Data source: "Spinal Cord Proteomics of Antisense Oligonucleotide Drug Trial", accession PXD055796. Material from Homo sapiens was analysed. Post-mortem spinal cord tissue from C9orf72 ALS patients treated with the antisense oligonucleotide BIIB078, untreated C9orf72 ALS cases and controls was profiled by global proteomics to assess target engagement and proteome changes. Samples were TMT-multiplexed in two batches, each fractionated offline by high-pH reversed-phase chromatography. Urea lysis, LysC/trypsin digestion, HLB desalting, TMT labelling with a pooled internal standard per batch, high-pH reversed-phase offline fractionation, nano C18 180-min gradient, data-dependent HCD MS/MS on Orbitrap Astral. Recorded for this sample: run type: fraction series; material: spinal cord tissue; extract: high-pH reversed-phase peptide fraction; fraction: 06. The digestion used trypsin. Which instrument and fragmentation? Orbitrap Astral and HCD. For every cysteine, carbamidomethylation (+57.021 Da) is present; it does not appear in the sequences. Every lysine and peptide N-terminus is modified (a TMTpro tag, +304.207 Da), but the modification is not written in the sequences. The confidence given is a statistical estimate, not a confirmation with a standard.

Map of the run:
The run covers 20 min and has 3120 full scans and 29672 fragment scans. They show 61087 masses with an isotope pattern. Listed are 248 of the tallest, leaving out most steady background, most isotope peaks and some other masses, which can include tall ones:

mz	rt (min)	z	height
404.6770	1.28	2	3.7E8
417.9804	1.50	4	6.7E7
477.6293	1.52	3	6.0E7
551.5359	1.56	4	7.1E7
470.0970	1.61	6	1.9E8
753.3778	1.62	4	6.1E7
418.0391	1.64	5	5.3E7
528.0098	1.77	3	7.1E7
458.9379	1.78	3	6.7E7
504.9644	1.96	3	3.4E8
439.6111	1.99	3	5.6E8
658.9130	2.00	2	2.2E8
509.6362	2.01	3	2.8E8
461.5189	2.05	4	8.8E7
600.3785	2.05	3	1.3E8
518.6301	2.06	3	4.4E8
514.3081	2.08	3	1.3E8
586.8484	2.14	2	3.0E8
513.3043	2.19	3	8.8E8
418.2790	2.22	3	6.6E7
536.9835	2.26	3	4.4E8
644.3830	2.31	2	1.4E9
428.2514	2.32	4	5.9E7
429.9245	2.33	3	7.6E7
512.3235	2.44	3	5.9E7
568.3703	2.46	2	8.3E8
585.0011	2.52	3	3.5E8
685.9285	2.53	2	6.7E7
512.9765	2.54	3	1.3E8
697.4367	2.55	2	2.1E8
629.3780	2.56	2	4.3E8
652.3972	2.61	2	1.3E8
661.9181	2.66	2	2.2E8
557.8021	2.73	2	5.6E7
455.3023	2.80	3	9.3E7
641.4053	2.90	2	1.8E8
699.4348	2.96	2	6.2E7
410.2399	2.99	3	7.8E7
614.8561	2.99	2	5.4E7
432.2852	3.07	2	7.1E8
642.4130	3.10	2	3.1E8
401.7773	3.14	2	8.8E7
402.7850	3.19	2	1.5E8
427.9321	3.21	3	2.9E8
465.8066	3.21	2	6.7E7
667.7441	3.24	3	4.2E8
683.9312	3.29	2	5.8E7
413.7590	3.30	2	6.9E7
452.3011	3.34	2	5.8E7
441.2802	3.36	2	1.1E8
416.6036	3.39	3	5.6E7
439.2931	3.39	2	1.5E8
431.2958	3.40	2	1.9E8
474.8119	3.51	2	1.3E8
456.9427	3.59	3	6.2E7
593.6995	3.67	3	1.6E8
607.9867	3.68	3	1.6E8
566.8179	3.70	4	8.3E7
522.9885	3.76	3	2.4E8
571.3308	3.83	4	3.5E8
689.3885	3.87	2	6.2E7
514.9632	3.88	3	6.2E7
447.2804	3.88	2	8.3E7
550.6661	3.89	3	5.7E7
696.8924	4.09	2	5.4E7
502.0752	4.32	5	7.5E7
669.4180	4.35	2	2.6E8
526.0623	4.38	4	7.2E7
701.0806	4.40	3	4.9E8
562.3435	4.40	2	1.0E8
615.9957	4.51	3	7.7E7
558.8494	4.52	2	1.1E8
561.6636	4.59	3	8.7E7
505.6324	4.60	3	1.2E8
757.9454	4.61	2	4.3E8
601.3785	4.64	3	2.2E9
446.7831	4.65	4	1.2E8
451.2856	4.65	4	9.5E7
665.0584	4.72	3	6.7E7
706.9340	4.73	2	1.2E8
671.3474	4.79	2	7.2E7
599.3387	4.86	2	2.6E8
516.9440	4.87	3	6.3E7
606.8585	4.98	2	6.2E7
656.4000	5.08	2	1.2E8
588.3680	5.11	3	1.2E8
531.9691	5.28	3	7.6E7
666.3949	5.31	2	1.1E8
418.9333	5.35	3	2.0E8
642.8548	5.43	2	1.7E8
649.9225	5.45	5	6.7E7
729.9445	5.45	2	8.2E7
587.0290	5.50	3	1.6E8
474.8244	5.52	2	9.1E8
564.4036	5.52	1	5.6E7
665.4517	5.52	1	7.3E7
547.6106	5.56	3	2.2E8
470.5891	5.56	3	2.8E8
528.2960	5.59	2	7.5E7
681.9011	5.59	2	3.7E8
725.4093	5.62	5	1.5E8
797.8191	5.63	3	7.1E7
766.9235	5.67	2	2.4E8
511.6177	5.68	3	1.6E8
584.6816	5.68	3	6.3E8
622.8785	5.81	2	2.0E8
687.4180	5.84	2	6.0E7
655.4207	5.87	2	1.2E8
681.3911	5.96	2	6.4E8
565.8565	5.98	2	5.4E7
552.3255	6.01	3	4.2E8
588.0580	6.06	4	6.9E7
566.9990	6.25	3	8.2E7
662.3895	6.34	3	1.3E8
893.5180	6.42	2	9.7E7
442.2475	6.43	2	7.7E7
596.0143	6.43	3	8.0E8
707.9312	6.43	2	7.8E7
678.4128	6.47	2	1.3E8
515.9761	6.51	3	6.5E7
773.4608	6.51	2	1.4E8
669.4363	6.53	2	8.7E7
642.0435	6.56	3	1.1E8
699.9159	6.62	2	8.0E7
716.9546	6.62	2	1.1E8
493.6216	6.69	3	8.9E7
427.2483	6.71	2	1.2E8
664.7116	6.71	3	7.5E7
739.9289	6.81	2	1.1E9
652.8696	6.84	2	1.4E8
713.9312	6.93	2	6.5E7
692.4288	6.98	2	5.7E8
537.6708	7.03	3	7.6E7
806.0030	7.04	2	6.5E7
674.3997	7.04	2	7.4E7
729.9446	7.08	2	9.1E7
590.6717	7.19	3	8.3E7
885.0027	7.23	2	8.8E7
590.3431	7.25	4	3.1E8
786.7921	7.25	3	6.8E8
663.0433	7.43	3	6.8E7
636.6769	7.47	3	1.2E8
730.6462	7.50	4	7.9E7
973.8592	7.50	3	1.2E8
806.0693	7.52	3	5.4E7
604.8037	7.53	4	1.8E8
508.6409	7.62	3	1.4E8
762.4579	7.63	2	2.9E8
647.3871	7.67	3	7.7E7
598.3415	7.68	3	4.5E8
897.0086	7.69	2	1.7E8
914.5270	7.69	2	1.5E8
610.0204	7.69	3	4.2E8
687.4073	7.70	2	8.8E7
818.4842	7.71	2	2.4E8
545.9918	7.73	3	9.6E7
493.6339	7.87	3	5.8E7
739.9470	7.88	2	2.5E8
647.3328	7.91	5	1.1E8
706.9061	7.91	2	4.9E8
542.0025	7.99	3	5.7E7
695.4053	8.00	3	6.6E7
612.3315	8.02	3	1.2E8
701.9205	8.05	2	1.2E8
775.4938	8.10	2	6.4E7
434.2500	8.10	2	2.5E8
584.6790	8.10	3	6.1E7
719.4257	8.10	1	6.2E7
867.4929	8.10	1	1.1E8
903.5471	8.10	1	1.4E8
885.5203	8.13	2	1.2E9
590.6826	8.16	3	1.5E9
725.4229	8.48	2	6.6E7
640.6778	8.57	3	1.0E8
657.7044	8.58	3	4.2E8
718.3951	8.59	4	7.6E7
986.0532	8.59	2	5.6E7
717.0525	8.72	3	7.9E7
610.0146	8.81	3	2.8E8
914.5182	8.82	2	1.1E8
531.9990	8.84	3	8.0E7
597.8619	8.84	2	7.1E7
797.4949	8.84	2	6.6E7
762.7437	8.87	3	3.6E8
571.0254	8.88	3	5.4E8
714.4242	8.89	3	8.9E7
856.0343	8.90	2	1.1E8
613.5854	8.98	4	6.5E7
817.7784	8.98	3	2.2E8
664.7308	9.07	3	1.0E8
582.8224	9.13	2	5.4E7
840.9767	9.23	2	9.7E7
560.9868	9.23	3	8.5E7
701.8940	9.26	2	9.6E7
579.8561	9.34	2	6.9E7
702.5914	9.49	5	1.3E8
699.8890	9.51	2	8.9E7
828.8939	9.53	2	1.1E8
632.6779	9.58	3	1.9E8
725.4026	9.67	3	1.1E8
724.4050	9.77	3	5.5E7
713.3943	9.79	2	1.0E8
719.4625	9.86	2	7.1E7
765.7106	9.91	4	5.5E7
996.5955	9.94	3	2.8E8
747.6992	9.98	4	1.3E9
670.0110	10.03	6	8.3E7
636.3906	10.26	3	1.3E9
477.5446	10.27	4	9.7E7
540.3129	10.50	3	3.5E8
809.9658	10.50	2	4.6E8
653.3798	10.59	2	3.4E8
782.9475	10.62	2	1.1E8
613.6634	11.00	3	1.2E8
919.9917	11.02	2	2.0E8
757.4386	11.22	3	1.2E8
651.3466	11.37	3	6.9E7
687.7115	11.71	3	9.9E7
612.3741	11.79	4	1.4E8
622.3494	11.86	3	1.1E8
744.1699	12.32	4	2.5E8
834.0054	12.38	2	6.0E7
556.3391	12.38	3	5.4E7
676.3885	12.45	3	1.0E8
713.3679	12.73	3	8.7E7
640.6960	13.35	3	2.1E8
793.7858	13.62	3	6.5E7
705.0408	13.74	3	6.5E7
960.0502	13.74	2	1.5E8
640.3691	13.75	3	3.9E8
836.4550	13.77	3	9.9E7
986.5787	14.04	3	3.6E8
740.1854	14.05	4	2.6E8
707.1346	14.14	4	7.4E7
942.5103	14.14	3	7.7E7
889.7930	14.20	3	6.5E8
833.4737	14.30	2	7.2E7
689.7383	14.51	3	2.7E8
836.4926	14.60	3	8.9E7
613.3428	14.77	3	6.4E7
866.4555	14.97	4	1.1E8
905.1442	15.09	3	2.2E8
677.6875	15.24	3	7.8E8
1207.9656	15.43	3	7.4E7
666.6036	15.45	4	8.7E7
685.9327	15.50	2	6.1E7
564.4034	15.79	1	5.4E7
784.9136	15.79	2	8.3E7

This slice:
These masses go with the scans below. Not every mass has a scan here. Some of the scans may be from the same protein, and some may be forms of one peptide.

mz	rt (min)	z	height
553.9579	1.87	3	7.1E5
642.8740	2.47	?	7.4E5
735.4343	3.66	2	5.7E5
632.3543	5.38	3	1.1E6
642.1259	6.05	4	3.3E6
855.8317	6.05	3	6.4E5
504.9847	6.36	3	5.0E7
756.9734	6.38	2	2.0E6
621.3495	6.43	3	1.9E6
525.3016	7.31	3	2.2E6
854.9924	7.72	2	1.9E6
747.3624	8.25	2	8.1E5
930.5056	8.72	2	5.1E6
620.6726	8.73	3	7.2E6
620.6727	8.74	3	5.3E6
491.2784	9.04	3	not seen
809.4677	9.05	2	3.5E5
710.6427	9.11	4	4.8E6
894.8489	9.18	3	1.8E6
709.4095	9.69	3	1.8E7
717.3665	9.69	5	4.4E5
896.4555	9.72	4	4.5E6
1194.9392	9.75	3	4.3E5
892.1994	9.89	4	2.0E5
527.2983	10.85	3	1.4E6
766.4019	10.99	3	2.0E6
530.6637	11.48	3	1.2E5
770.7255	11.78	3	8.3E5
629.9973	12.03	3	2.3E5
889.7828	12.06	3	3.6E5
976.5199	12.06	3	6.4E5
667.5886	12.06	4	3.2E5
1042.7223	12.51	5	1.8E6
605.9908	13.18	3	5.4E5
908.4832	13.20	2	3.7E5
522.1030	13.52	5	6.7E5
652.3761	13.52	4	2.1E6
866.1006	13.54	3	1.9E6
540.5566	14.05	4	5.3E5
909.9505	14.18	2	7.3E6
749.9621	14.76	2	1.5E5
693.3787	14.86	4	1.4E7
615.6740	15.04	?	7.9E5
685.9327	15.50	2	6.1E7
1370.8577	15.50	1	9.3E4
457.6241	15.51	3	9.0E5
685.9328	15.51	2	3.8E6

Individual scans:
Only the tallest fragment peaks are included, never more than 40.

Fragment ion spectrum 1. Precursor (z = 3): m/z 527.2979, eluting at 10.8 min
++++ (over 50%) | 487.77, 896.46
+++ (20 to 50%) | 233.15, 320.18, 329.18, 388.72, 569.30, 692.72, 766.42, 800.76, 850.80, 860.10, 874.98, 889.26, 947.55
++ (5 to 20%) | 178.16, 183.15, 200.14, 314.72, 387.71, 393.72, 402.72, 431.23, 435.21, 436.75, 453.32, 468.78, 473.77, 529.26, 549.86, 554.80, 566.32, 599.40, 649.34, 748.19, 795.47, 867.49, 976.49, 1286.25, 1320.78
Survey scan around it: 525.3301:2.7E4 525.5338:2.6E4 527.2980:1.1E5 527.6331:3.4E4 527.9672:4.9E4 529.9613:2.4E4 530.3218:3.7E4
Ions assigned: 233.15 (y2), 329.18 (b3(2+)), 402.72 (b4(2+)), 487.77 (b6(2+)), 569.30 (b7(2+)), 320.18 (b3-H2O(2+)), 393.72 (b4-H2O(2+))
Assignment: HSQFIGYPITL, 80%; alternatively HSQFLGYPITL, 15%
Source protein: Heat shock protein HSP 90-alpha (HSP90AA1, P07900) (or a close relative)

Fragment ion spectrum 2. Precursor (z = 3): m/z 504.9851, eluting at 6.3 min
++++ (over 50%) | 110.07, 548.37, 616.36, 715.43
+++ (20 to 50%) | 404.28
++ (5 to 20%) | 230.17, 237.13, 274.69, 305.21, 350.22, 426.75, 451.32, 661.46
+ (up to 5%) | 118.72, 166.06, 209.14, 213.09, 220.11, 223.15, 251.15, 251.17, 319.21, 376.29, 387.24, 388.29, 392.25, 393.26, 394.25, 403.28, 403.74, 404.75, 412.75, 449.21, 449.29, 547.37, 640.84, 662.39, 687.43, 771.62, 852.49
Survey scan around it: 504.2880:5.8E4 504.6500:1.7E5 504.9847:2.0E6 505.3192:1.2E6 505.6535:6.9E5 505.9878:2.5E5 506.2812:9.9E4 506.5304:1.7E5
Ions assigned: 451.32 (y1), 548.37 (y2), 274.69 (y2(2+)), 661.46 (y3), 449.29 (y5(2+)), 404.28 (b1), 616.36 (b3), 715.43 (b4), 852.49 (b5), 426.75 (b5(2+)), 376.29 (a1), 687.43 (a4), 209.14 (internal VH-CO), 213.09 (internal PD), 223.15 (internal HL-CO), 237.13 (internal VH), 251.15 (internal HL), 350.22 (internal VHL), 449.21 (internal PDVH), 110.07 (imm(H)), 305.21 (whole tag)
Assignment: VPDVHLPK, 99%
Source protein: Periaxin (PRX, Q9BXM0)

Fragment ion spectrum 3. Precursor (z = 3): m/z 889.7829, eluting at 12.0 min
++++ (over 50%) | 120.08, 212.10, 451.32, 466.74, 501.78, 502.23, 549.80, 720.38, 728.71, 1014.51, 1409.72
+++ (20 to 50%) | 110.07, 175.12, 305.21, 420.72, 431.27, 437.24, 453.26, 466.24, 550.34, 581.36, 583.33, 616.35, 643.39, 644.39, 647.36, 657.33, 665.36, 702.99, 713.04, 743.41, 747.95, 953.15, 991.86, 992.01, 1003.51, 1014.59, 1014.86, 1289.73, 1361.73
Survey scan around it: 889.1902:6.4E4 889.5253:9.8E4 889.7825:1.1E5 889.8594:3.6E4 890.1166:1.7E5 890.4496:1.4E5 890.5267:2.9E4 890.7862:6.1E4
Ions assigned: 175.12 (y1), 643.39 (y5), 583.33 (b2), 720.38 (b3), 466.24 (b5(2+)), 1014.51 (y8-NH3), 502.23 (internal ICLD), 110.07 (imm(H)), 120.08 (imm(F)), 305.21 (whole tag)
Assignment: MFHPNVYADGSICLDILQNR, 90%
Source protein: Ubiquitin-conjugating enzyme E2 A (UBE2A, P49459) (or a close relative)

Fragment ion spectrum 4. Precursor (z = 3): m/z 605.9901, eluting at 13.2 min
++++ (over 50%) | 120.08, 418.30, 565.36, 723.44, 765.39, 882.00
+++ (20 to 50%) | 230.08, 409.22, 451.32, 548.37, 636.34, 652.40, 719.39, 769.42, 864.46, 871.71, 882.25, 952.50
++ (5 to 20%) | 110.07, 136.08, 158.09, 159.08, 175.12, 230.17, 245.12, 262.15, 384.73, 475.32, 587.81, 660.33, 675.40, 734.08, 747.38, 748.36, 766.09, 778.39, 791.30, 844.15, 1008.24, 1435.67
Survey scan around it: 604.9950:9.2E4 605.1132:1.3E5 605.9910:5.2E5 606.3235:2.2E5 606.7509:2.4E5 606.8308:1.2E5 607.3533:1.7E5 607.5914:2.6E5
Ions assigned: 175.12 (y1), 262.15 (y2), 409.22 (y3), 636.34 (y5), 765.39 (y6), 864.46 (y7), 418.30 (b1), 565.36 (b2), 652.40 (b3), 723.44 (b4), 952.50 (b6), 158.09 (y1-NH3), 245.12 (y2-NH3), 747.38 (y6-H2O), 748.36 (y6-NH3), 159.08 (internal SA), 230.08 (internal ND), 120.08 (imm(F))
Assignment: LFSANDVENIFSR, 99%
Source protein: Son of sevenless homolog 1 (SOS1, Q07889)

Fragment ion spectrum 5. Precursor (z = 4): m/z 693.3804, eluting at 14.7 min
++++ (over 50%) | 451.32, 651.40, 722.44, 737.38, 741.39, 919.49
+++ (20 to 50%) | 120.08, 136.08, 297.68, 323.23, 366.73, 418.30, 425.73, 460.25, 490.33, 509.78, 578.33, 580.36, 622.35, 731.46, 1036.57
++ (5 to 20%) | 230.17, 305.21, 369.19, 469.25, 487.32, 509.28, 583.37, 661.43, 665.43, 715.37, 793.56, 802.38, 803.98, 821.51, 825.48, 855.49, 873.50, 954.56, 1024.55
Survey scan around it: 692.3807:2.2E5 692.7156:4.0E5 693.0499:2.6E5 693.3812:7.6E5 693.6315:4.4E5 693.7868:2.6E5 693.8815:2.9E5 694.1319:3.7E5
Ions assigned: 451.32 (y1), 580.36 (y2), 651.40 (y3), 722.44 (y4), 821.51 (y5), 622.35 (b3), 737.38 (b4), 1036.57 (b7), 873.50 (b6-CH4SO), 919.49 (b6-H2O), 305.21 (whole tag)
Assignment: M(+15.99)GIDISVLMGANIANEVAAEK, 90%
Source protein: Glycerol-3-phosphate dehydrogenase 1-like protein (GPD1L, Q8N335)

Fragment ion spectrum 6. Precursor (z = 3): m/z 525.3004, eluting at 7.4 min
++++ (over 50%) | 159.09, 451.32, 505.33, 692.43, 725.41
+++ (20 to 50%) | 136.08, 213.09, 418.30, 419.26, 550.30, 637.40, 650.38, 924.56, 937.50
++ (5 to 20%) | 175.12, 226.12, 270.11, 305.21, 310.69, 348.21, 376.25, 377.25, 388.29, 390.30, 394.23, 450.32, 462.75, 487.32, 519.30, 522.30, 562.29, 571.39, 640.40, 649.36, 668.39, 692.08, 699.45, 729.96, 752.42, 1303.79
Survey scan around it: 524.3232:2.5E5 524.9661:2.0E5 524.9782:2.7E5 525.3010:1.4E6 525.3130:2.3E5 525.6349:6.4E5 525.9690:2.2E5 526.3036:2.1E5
Ions assigned: 451.32 (y1), 637.40 (y2), 752.42 (y3), 418.30 (b1), 505.33 (b2), 668.39 (b3), 725.41 (b4), 937.50 (b6), 310.69 (y2-NH3(2+)), 487.32 (b2-H2O), 650.38 (b3-H2O), 390.30 (a1), 640.40 (a3), 519.30 (prec-H2O(3+)), 213.09 (internal PD), 270.11 (internal GPD), 136.08 (imm(Y)), 159.09 (imm(W)), 305.21 (whole tag)
Assignment: ISYGPDWK, 98%
Source protein: Beta-hexosaminidase subunit alpha (HEXA, P06865)
Probably co-isolated: NMVPQQALVIR (3+, m/z 524.98): 175.12 (y1), 550.30 (b2), 571.39 (y5), 649.36 (b3), 699.45 (y6), 924.56 (y8)

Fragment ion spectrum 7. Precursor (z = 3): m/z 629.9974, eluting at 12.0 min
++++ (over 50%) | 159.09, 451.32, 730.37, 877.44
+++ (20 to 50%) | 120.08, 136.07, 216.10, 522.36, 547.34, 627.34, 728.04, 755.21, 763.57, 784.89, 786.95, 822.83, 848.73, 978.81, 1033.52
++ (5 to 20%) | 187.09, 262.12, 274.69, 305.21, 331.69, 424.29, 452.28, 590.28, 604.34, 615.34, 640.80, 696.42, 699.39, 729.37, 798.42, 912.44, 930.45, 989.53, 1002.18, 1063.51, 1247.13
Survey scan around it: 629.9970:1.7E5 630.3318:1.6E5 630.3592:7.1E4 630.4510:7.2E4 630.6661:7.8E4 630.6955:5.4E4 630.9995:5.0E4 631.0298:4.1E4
Ions assigned: 451.32 (y1), 522.36 (y2), 696.42 (y4), 452.28 (b1), 615.34 (b2), 730.37 (b3), 877.44 (b4), 1063.51 (b5), 424.29 (a1), 120.08 (imm(F)), 136.07 (imm(Y)), 159.09 (imm(W)), 305.21 (whole tag)
Assignment: FYDFWESSAK, 99%
Source protein: Serine/threonine-protein kinase WNK2 (WNK2, Q9Y3S1)

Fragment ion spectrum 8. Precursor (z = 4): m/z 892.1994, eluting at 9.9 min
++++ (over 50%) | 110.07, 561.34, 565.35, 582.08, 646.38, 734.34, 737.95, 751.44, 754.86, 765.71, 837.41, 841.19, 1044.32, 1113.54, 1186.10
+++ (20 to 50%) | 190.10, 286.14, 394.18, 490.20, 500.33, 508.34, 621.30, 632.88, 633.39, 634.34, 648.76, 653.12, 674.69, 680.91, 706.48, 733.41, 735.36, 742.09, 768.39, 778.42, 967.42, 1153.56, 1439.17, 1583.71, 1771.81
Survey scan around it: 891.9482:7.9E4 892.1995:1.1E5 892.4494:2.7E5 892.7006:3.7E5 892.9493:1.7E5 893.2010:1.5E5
Ions assigned: 837.41 (y6), 621.30 (y10(2+)), 734.34 (y12(2+)), 967.42 (y16(2+)), 500.33 (b3(2+)), 646.38 (b5(2+)), 751.44 (b7(2+)), 110.07 (imm(H))
Assignment: YKVEYPIMYSTDPEN(-17.03)GHIFNCIQR, 35%
Source protein: Glutathione S-transferase 3, mitochondrial (MGST3, O14880), if the peptide is right

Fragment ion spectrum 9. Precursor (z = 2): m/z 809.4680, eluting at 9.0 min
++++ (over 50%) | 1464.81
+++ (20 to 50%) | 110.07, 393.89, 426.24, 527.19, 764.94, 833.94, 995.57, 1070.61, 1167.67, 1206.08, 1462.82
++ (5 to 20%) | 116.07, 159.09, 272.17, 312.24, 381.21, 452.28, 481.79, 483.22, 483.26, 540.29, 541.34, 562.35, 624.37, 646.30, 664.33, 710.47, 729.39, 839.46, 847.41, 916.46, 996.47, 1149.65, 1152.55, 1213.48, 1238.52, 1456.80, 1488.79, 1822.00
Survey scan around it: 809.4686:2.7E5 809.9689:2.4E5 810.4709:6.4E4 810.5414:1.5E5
Ions assigned: 272.17 (y2), 541.34 (y5), 452.28 (b1), 624.37 (b3), 1149.65 (y11-NH3)
Assignment: FTAPQVELVGPR, 90%
Source protein: Periaxin (PRX, Q9BXM0)

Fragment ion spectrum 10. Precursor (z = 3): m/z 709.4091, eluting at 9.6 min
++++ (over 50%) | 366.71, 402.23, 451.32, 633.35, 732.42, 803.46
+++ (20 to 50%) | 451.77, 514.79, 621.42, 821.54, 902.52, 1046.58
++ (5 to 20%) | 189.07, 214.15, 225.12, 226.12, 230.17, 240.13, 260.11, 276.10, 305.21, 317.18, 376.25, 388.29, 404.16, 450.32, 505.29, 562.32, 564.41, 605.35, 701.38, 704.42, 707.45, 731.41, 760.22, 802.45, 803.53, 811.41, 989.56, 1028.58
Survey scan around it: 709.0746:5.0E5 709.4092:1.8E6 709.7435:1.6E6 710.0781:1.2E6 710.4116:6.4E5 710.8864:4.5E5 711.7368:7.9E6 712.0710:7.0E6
Ions assigned: 451.32 (y1), 564.41 (y2), 621.42 (y3), 821.54 (y5), 376.25 (b1), 505.29 (b2), 562.32 (b3), 633.35 (b4), 732.42 (b5), 803.46 (b6), 902.52 (b7), 989.56 (b8), 1046.58 (b9), 803.53 (y5-H2O), 802.45 (y14-H2O(2+)), 605.35 (a4), 704.42 (a5), 189.07 (internal GM), 260.11 (internal MQ), 276.10 (internal SGM), 404.16 (internal SGMQ), 305.21 (whole tag)
Assignment: AEGAVAVSGMQLSGLK, 99%
Source protein: Periaxin (PRX, Q9BXM0)

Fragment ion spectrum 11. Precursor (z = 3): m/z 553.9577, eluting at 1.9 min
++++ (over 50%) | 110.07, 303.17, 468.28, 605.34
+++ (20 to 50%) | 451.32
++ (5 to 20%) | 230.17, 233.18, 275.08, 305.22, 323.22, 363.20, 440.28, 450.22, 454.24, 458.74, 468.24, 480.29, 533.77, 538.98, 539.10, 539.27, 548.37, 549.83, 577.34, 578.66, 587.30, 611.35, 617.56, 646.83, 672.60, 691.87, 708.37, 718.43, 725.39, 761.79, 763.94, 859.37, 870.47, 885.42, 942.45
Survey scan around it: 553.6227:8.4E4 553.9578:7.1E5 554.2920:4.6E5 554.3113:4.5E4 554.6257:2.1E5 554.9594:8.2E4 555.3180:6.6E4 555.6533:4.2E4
Ions assigned: 451.32 (y1), 611.35 (y2), 725.39 (y3), 363.20 (y3(2+)), 885.42 (y4), 942.45 (y5), 468.28 (b1), 605.34 (b2), 303.17 (b2(2+)), 718.43 (b3), 468.24 (b5(2+)), 708.37 (y3-NH3), 440.28 (a1), 577.34 (a2), 275.08 (internal CN), 110.07 (imm(H)), 305.22 (whole tag)
Assignment: YHLGCNCK, 99%
Source protein: Metalloproteinase inhibitor 3 (TIMP3, P35625)

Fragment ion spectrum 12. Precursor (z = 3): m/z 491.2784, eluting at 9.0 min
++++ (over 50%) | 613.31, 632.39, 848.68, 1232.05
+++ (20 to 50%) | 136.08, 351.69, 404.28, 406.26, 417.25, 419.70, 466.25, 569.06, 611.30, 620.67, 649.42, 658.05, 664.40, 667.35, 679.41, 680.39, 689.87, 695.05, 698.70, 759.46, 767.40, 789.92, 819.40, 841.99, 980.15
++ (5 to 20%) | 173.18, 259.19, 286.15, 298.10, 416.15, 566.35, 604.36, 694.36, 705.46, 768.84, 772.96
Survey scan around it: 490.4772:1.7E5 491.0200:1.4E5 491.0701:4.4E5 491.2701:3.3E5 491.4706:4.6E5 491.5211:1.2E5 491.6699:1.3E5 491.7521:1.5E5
Ions assigned: 466.25 (y3), 613.31 (y4), 404.28 (b1), 632.39 (b3), 286.15 (y2-NH3), 136.08 (imm(Y))
Assignment: VLDQVFYQR, 95%
Source protein: Rho guanine nucleotide exchange factor 12 (ARHGEF12, Q9NZN5)

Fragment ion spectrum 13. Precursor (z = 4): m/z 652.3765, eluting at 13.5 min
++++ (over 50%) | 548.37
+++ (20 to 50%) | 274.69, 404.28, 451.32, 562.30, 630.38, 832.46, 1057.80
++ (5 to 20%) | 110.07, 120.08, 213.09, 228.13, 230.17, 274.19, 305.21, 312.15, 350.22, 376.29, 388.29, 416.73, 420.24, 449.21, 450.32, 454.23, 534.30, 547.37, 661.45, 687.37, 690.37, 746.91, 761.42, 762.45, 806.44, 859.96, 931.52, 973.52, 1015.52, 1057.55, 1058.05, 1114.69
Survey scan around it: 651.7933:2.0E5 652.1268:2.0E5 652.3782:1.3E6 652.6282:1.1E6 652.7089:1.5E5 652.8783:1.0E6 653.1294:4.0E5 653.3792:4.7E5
Ions assigned: 451.32 (y1), 548.37 (y2), 274.69 (y2(2+)), 661.45 (y3), 404.28 (b1), 630.38 (b3), 761.42 (b4), 832.46 (b5), 931.52 (b6), 690.37 (b10(2+)), 746.91 (b11(2+)), 859.96 (b13(2+)), 973.52 (b15(2+)), 376.29 (a1), 213.09 (internal PD), 228.13 (internal VQ), 312.15 (internal VPD), 350.22 (internal VHL), 449.21 (internal PDVH), 454.23 (internal PEVQ), 562.30 (internal PDVHL), 110.07 (imm(H)), 305.21 (whole tag)
Assignment: VPEMAVPDVHLPEVQLPK, 99%
Source protein: Periaxin (PRX, Q9BXM0)

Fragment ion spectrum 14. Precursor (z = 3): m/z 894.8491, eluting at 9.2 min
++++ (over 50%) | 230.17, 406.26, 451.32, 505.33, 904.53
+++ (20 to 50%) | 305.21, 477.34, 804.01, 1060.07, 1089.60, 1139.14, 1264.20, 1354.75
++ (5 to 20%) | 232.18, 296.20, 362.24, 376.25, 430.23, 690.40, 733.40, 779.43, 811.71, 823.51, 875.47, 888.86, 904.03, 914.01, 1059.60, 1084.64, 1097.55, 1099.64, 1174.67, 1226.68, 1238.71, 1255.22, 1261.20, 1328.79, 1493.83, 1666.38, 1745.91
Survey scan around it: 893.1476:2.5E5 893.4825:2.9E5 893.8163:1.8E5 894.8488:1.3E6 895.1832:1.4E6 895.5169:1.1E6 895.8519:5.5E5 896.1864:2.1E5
Ions assigned: 451.32 (y1), 1099.64 (y7), 1354.75 (y10), 904.53 (y14(2+)), 1089.60 (y18(2+)), 1139.14 (y19(2+)), 406.26 (b1), 505.33 (b2), 875.47 (b6), 1059.60 (b8), 1328.79 (b10), 914.01 (b16(2+)), 1060.07 (b18(2+)), 1493.83 (y11-NH3), 477.34 (a2), 888.86 (prec-H2O(3+)), 305.21 (whole tag)
Assignment: TVPTGDLALRPGTVSGYEIK, 90%
Source protein: Periaxin (PRX, Q9BXM0)

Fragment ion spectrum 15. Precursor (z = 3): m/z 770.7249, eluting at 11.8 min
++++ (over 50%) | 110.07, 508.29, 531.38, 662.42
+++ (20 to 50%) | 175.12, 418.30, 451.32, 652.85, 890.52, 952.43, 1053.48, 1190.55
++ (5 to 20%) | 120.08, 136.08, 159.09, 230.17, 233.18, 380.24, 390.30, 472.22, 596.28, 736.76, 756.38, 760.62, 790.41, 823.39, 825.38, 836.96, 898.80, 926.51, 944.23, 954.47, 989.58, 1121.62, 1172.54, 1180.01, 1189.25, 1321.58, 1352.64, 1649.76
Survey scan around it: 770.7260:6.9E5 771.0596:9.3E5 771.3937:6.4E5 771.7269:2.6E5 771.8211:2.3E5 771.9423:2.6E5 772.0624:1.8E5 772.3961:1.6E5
Ions assigned: 175.12 (y1), 508.29 (y4), 823.39 (y7), 952.43 (y8), 1053.48 (y9), 1190.55 (y10), 1321.58 (y11), 418.30 (b1), 531.38 (b2), 662.42 (b3), 890.52 (b5), 989.58 (b6), 1172.54 (y10-H2O), 390.30 (a1), 110.07 (imm(H)), 120.08 (imm(F))
Assignment: IIMPMVMHTEAEDVSFR, 99%
Source protein: Neurexin-3 (NRXN3, Q9Y4C0)

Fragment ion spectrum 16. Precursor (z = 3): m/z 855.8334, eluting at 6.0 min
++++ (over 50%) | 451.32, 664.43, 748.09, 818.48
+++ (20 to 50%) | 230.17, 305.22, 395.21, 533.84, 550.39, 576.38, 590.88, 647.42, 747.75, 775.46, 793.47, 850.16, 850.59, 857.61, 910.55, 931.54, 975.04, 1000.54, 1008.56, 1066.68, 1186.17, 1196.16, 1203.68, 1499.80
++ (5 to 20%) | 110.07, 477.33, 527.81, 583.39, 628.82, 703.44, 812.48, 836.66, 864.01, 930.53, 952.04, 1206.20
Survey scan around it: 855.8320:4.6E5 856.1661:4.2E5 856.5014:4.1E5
Ions assigned: 451.32 (y1), 550.39 (y2), 664.43 (y3), 793.47 (y4), 930.53 (y5), 1499.80 (y10), 850.59 (b2), 1066.68 (b4), 533.84 (b4(2+)), 818.48 (b9(2+)), 1008.56 (b12(2+)), 775.46 (y4-H2O), 628.82 (y8-NH3(2+)), 850.16 (prec-NH3(3+)), 110.07 (imm(H)), 305.22 (whole tag)
Assignment: KLTDIINNDHENVK, 99%
Source protein: Glycerol-3-phosphate dehydrogenase 1-like protein (GPD1L, Q8N335)

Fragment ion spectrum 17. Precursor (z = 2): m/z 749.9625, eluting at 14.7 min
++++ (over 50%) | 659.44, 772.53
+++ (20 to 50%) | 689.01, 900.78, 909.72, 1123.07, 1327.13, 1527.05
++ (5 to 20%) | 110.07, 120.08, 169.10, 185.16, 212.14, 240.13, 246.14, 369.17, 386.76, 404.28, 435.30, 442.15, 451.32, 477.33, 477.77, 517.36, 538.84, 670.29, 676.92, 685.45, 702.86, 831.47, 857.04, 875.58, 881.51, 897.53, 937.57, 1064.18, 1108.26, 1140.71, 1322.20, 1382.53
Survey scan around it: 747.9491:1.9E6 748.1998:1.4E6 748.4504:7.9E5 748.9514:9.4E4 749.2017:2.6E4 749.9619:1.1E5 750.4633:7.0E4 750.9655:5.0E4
Ions assigned: 246.14 (y2), 404.28 (b1), 517.36 (b2), 659.44 (b4), 772.53 (b5), 1140.71 (b9), 240.13 (internal PAA), 369.17 (internal PAAE)
Assignment: VLAALPAAELVQ, 99%
Source protein: F-box only protein 2 (FBXO2, Q9UK22)

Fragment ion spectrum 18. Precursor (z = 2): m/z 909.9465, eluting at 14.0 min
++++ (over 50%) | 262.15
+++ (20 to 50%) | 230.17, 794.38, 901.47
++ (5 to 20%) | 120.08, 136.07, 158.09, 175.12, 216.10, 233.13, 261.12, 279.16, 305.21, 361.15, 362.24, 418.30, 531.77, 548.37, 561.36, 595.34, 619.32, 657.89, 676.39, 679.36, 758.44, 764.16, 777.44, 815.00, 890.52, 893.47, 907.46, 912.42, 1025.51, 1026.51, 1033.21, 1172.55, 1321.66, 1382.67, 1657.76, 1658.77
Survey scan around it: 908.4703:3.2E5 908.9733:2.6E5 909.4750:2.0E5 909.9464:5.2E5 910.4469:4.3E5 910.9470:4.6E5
Ions assigned: 175.12 (y1), 262.15 (y2), 912.42 (y8), 1025.51 (y9), 362.24 (b1), 679.36 (b3), 794.38 (b4), 907.46 (b5), 158.09 (y1-NH3), 136.07 (imm(Y)), 305.21 (whole tag)
Assignment: GWMDIMYAAVDSR, 99%
Source protein: Sodium channel protein type 10 subunit alpha (SCN10A, Q9Y5Y9) (or a close relative)

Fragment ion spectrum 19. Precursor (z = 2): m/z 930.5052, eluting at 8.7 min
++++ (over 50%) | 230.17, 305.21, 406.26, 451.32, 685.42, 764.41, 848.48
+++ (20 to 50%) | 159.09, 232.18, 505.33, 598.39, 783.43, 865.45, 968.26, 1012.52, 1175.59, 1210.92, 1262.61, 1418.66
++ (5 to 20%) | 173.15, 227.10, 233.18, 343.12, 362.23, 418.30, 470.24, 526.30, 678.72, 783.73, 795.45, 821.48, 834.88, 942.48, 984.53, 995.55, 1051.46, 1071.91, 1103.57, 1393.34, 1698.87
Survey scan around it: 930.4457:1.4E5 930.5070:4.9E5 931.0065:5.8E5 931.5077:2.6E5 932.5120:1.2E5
Ions assigned: 451.32 (y1), 598.39 (y2), 685.42 (y3), 848.48 (y4), 995.55 (y5), 406.26 (b1), 505.33 (b2), 764.41 (b5), 865.45 (b6), 1012.52 (b7), 1175.59 (b8), 1262.61 (b9), 984.53 (a7), 305.21 (whole tag)
Assignment: TVGSDTFYSFK, 99%
Source protein: Kininogen-1 (KNG1, P01042)

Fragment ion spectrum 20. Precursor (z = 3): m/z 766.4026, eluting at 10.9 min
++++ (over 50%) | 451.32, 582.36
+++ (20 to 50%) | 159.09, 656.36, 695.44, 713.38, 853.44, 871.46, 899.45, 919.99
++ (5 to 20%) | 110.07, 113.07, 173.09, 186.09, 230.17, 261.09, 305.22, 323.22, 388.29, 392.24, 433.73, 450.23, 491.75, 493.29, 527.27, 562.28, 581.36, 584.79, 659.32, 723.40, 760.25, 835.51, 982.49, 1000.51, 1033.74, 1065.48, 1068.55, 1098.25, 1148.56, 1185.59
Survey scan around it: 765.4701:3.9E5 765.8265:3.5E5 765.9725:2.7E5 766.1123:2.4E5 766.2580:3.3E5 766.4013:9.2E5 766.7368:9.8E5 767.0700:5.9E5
Ions assigned: 451.32 (y1), 582.36 (y2), 695.44 (y3), 392.24 (b1), 493.29 (b2), 656.36 (b3), 713.38 (b4), 899.45 (b5), 1000.51 (b6), 982.49 (b6-H2O), 871.46 (a5), 173.09 (internal TA), 261.09 (internal ME), 159.09 (imm(W)), 305.22 (whole tag)
Assignment: STYGWTAN(+0.98)MERIMK, 80%; alternatively STYGWTANMERIMK selected as M+1, 10%
Source protein: Heat shock protein HSP 90-alpha (HSP90AA1, P07900) (or a close relative)

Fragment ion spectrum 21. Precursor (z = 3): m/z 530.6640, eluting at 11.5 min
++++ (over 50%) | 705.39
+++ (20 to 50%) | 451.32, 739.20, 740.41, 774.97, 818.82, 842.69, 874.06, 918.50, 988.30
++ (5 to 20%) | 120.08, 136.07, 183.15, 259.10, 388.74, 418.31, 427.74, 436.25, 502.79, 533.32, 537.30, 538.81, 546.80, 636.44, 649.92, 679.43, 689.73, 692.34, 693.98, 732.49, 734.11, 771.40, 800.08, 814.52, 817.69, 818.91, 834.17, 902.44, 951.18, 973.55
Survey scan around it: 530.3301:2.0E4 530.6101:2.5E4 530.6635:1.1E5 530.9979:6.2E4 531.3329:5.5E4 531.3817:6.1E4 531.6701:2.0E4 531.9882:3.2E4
Ions assigned: 451.32 (y1), 679.43 (y3), 388.74 (y4(2+)), 533.32 (b2)
Assignment: IDPLAPLDK, 90%
Source protein: Alcohol dehydrogenase class-3 (ADH5, P11766)

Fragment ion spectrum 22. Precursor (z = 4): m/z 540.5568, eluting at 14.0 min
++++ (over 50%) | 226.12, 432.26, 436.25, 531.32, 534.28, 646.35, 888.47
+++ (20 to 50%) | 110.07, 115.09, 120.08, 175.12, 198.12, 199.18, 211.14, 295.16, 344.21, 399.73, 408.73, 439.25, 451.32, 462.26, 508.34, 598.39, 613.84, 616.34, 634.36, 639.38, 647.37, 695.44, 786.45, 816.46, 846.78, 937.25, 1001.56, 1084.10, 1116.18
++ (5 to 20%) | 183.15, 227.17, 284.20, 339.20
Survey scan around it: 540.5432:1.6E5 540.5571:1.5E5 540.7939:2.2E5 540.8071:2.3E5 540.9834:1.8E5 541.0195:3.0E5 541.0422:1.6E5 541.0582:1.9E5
Ions assigned: 175.12 (y1), 432.26 (y4), 531.32 (y5), 646.35 (y6), 888.47 (y8), 1001.56 (y9), 613.84 (y11(2+)), 436.25 (b1), 634.36 (b3), 616.34 (b3-H2O), 816.46 (b5-H2O), 339.20 (internal PQL)
Assignment: MPTVTVPQLELDVGLSR, 99%
Source protein: Periaxin (PRX, Q9BXM0)

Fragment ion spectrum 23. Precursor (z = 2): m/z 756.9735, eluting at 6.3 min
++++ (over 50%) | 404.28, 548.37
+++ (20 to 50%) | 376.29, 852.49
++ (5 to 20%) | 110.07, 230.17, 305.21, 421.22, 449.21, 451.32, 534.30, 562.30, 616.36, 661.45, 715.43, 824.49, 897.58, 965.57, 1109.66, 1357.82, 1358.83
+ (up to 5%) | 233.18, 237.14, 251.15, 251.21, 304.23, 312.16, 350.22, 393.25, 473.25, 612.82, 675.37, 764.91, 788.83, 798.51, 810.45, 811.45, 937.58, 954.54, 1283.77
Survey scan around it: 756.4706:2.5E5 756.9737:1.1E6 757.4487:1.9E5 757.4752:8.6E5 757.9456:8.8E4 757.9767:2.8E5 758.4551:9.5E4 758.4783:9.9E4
Same neutral mass as scan 2, in a different charge state and at about the same time. The peaks in common include scan 2's b1, b3, b4, b5, y1, y2 and y3.
Ions assigned: 451.32 (y1), 548.37 (y2), 661.45 (y3), 798.51 (y4), 897.58 (y5), 1109.66 (y7), 404.28 (b1), 616.36 (b3), 715.43 (b4), 852.49 (b5), 965.57 (b6), 376.29 (a1), 824.49 (a5), 937.58 (a6), 237.14 (internal VH), 251.15 (internal HL), 312.16 (internal PDV), 350.22 (internal VHL), 449.21 (internal PDVH), 562.30 (internal PDVHL), 110.07 (imm(H)), 305.21 (whole tag)
Assignment: VPDVHLPK, 99%
Source protein: Periaxin (PRX, Q9BXM0)

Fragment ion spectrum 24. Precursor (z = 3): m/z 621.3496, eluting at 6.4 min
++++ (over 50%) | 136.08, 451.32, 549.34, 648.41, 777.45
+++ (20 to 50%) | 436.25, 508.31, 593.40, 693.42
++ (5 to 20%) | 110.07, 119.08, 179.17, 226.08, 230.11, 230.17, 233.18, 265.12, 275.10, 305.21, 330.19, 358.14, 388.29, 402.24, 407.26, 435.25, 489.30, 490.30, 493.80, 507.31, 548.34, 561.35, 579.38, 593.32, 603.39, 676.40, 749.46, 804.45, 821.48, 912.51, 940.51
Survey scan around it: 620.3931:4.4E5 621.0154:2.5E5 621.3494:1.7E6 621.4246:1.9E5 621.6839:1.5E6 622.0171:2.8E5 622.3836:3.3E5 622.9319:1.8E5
Ions assigned: 451.32 (y1), 579.38 (y2), 693.42 (y3), 821.48 (y4), 436.25 (b1), 549.34 (b2), 648.41 (b3), 777.45 (b4), 940.51 (b5), 676.40 (y3-NH3), 804.45 (y4-NH3), 749.46 (a4), 912.51 (a5), 230.11 (internal TQ), 265.12 (internal YT), 136.08 (imm(Y)), 305.21 (whole tag)
Assignment: MLVEYTQNQK, 99%
Source protein: Regulation of nuclear pre-mRNA domain-containing protein 1B (RPRD1B, Q9NQG5)

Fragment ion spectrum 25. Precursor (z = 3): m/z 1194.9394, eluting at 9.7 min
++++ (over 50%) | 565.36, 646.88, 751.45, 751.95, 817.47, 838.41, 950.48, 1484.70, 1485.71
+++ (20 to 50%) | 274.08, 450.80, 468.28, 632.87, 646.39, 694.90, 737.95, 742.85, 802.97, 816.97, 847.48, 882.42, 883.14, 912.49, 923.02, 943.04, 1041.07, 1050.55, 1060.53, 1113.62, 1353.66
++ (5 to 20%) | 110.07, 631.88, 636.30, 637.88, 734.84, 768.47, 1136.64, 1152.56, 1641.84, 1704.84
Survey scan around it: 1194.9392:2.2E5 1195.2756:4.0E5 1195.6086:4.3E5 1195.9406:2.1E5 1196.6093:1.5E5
Ions assigned: 950.48 (y7), 1484.70 (y12), 742.85 (y12(2+)), 468.28 (b1), 450.80 (b2(2+)), 646.39 (b5(2+)), 694.90 (b6(2+)), 751.45 (b7(2+)), 816.97 (b8(2+)), 1704.84 (b23(2+)), 110.07 (imm(H)), 751.95 (b7(2+)+i)
Assignment: YKVEYPIMYSTDPENGHIFNCIQR, 90%
Source protein: Glutathione S-transferase 3, mitochondrial (MGST3, O14880)

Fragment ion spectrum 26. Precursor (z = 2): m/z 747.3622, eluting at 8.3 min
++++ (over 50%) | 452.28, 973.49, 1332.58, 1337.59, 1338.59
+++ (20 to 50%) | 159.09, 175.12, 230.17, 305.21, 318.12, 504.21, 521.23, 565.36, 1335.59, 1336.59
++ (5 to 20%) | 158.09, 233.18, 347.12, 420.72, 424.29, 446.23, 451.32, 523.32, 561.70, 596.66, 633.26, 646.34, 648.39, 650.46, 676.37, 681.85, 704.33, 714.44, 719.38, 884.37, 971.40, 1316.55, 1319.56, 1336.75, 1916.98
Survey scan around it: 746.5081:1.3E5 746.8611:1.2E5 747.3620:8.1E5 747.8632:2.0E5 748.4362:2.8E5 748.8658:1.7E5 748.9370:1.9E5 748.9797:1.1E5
Ions assigned: 175.12 (y1), 521.23 (y3), 884.37 (y6), 971.40 (y7), 452.28 (b1), 523.32 (b2), 973.49 (b6), 158.09 (y1-NH3), 318.12 (y2-NH3), 504.21 (y3-NH3), 424.29 (a1), 159.09 (imm(W)), 305.21 (whole tag)
Assignment: FASSFEWCR, 99%
Source protein: F-box only protein 2 (FBXO2, Q9UK22)

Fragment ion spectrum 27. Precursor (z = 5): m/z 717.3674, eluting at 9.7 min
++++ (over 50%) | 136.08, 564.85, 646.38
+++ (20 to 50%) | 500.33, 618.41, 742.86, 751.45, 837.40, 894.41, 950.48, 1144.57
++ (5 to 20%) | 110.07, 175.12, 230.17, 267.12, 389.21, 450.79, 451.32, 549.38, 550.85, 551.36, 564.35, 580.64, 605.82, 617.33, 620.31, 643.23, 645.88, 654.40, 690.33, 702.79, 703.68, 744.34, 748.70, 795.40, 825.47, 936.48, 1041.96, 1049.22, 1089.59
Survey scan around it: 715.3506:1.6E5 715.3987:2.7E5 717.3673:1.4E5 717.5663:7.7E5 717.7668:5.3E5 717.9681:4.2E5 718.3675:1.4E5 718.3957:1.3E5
Same neutral mass as scan 25, in a different charge state and at about the same time. Shared peaks include scan 25's b2(2+), b5(2+), b7(2+), y7 and y12(2+).
Ions assigned: 175.12 (y1), 690.33 (y5), 837.40 (y6), 950.48 (y7), 1144.57 (y9), 742.86 (y12(2+)), 894.41 (y15(2+)), 450.79 (b2(2+)), 500.33 (b3(2+)), 564.85 (b4(2+)), 646.38 (b5(2+)), 751.45 (b7(2+)), 110.07 (imm(H)), 136.08 (imm(Y))
Assignment: YKVEYPIMYSTDPENGHIFNCIQR, 99%
Source protein: Glutathione S-transferase 3, mitochondrial (MGST3, O14880)

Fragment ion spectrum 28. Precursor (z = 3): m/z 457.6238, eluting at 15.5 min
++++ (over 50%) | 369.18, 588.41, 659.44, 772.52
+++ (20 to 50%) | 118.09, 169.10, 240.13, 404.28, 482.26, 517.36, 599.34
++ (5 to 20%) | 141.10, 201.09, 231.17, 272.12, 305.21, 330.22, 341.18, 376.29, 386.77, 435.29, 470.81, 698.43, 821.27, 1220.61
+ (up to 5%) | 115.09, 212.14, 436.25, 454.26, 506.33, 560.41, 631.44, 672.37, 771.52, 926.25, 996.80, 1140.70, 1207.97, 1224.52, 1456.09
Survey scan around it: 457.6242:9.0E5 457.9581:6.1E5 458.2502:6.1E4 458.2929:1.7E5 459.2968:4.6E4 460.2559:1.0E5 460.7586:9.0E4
Relative to scan 17, the neutral mass is about 128.06 Da lighter. Recurring here: scan 17's b1, b2, b4, b5 and b9. Shifted by that mass: scan 17's y2 to 118.09 (y1 here).
Ions assigned: 118.09 (y1), 231.17 (y2), 599.34 (y6), 404.28 (b1), 517.36 (b2), 588.41 (b3), 659.44 (b4), 772.52 (b5), 1140.70 (b9), 376.29 (a1), 560.41 (a3), 631.44 (a4), 141.10 (internal PA-CO), 169.10 (internal PA), 201.09 (internal AE), 240.13 (internal PAA), 272.12 (internal AAE), 369.18 (internal PAAE), 482.26 (internal PAAEL), 305.21 (whole tag)
Assignment: VLAALPAAELV, 99%
Source protein: F-box only protein 2 (FBXO2, Q9UK22)

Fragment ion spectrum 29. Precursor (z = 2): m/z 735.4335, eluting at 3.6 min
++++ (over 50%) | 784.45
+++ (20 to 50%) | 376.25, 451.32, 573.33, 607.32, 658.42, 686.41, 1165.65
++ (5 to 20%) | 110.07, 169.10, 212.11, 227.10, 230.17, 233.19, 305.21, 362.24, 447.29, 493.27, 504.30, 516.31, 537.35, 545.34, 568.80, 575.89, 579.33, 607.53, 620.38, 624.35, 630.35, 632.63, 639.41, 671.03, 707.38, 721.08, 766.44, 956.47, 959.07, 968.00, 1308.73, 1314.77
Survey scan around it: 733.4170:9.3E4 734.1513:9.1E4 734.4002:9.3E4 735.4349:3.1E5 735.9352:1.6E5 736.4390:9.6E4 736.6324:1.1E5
Ions assigned: 451.32 (y1), 784.45 (y4), 362.24 (b1), 516.31 (b3), 573.33 (b4), 686.41 (b5), 766.44 (y4-H2O), 545.34 (a4), 658.42 (a5), 305.21 (whole tag)
Assignment: GPGGIP(+15.99)GYK, 70%
Source protein: Collagen alpha-1(XXVIII) chain (COL28A1, Q2UY09), if the peptide is right

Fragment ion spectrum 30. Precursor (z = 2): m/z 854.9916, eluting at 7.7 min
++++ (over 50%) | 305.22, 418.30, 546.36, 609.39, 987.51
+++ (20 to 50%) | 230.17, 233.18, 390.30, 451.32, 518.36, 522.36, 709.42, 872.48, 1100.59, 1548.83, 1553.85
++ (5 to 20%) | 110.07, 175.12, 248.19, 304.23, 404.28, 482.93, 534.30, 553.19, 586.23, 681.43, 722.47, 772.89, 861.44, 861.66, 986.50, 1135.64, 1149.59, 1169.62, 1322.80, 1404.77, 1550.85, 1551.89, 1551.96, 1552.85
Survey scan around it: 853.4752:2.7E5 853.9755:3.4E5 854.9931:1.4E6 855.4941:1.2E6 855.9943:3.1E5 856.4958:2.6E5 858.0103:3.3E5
Ions assigned: 451.32 (y1), 522.36 (y2), 609.39 (y3), 722.47 (y4), 418.30 (b1), 546.36 (b2), 709.42 (b3), 872.48 (b4), 987.51 (b5), 1100.59 (b6), 1169.62 (b7-H2O), 390.30 (a1), 518.36 (a2), 681.43 (a3), 305.22 (whole tag)
Assignment: LQYYDISAK, 99%
Source protein: GTP-binding nuclear protein Ran (RAN, P62826)

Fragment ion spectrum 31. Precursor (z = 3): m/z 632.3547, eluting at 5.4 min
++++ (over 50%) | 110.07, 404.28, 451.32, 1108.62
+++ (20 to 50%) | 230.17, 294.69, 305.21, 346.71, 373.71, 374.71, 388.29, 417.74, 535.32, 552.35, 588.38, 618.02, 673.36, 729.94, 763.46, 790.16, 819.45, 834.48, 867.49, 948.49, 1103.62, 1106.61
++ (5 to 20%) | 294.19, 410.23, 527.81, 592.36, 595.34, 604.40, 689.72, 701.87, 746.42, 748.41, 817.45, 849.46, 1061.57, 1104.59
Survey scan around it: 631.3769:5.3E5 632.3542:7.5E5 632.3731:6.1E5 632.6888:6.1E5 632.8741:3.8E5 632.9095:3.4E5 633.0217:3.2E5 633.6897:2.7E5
Ions assigned: 451.32 (y1), 588.38 (y2), 294.69 (y2(2+)), 748.41 (y3), 374.71 (y3(2+)), 819.45 (y4), 410.23 (y4(2+)), 948.49 (y5), 1061.57 (y6), 404.28 (b1), 535.32 (b2), 346.71 (b3(2+)), 834.48 (b5), 417.74 (b5(2+)), 746.42 (b4-NH3), 373.71 (b4-NH3(2+)), 817.45 (b5-NH3), 110.07 (imm(H)), 305.21 (whole tag)
Assignment: VMR(+0.98)AALEACHK, 70%
Source protein: Alcohol dehydrogenase class-3 (ADH5, P11766), if the peptide is right

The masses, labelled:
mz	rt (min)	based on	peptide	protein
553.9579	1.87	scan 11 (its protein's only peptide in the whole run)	YHLGCNCK	TIMP3 (rests on one peptide)
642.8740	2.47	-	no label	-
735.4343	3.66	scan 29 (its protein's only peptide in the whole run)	GPGGIP(+15.99)GYK (uncertain)	COL28A1, if the peptide is right (rests on one peptide)
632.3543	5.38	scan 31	VMR(+0.98)AALEACHK (uncertain)	ADH5, if the peptide is right
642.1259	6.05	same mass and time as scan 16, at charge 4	KLTDIINNDHENVK	GPD1L
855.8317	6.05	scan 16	KLTDIINNDHENVK	GPD1L
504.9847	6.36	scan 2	VPDVHLPK	PRX
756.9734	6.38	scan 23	VPDVHLPK	PRX
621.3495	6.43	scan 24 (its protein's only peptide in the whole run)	MLVEYTQNQK	RPRD1B (rests on one peptide)
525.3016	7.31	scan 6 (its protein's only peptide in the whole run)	ISYGPDWK	HEXA (rests on one peptide)
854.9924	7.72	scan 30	LQYYDISAK	RAN
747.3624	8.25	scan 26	FASSFEWCR	FBXO2
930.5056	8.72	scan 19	TVGSDTFYSFK	KNG1
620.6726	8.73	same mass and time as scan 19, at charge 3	TVGSDTFYSFK	KNG1
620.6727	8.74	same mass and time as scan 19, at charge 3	TVGSDTFYSFK	KNG1
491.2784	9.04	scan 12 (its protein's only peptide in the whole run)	VLDQVFYQR	ARHGEF12 (rests on one peptide)
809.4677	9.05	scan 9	FTAPQVELVGPR	PRX
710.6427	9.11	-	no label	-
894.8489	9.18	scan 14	TVPTGDLALRPGTVSGYEIK	PRX
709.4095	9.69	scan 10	AEGAVAVSGMQLSGLK	PRX
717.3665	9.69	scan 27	YKVEYPIMYSTDPENGHIFNCIQR	MGST3
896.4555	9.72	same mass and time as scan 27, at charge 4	YKVEYPIMYSTDPENGHIFNCIQR	MGST3
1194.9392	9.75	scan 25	YKVEYPIMYSTDPENGHIFNCIQR	MGST3
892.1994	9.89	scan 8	YKVEYPIMYSTDPEN(-17.03)GHIFNCIQR (only a guess)	MGST3, if the peptide is right
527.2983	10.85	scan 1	HSQFIGYPITL (I or L uncertain)	HSP90AA1 (or a close relative)
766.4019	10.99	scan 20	STYGWTAN(+0.98)MERIMK (uncertain)	HSP90AA1 (or a close relative)
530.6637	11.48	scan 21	IDPLAPLDK	ADH5
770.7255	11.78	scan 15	IIMPMVMHTEAEDVSFR	NRXN3
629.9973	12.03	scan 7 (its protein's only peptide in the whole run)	FYDFWESSAK	WNK2 (rests on one peptide)
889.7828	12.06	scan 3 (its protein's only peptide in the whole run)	MFHPNVYADGSICLDILQNR	UBE2A (or a close relative) (rests on one peptide)
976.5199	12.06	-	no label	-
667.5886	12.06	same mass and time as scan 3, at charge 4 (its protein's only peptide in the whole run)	MFHPNVYADGSICLDILQNR	UBE2A (or a close relative) (rests on one peptide)
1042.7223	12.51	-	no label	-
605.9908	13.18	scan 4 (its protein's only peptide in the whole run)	LFSANDVENIFSR	SOS1 (rests on one peptide)
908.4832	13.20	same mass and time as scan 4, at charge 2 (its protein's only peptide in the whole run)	LFSANDVENIFSR	SOS1 (rests on one peptide)
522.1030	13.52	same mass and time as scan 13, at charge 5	VPEMAVPDVHLPEVQLPK	PRX
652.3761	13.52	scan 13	VPEMAVPDVHLPEVQLPK	PRX
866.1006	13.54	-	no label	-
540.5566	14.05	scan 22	MPTVTVPQLELDVGLSR	PRX
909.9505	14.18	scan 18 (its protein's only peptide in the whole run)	GWMDIMYAAVDSR	SCN10A (or a close relative) (rests on one peptide)
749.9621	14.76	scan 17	VLAALPAAELVQ	FBXO2
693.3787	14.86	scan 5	M(+15.99)GIDISVLMGANIANEVAAEK	GPD1L
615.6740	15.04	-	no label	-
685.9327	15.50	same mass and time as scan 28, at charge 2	VLAALPAAELV	FBXO2
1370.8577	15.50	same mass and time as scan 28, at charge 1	VLAALPAAELV	FBXO2
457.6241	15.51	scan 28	VLAALPAAELV	FBXO2
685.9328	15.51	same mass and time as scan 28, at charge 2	VLAALPAAELV	FBXO2

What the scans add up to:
- Scans 1 and 20: 2 peptides of Heat shock protein HSP 90-alpha (HSP90AA1, P07900). These scans cover residues 210-220 and 602-615 of its 732 residues. Each could also come from a close relative.
- Scans 2, 9, 10, 13, 14, 22 and 23: 6 peptides of Periaxin (PRX, Q9BXM0). These scans cover residues 99-118, 229-240, 608-625, 763-770, 1112-1127 and 1213-1229 of its 1461 residues.
- Scans 5 and 16: 2 peptides of Glycerol-3-phosphate dehydrogenase 1-like protein (GPD1L, Q8N335). These scans cover residues 51-64 and 142-162 of its 351 residues.
- Scans 17, 26 and 28: 3 peptides of F-box only protein 2 (FBXO2, Q9UK22). These scans cover residues 58-69 and 169-177 of its 296 residues.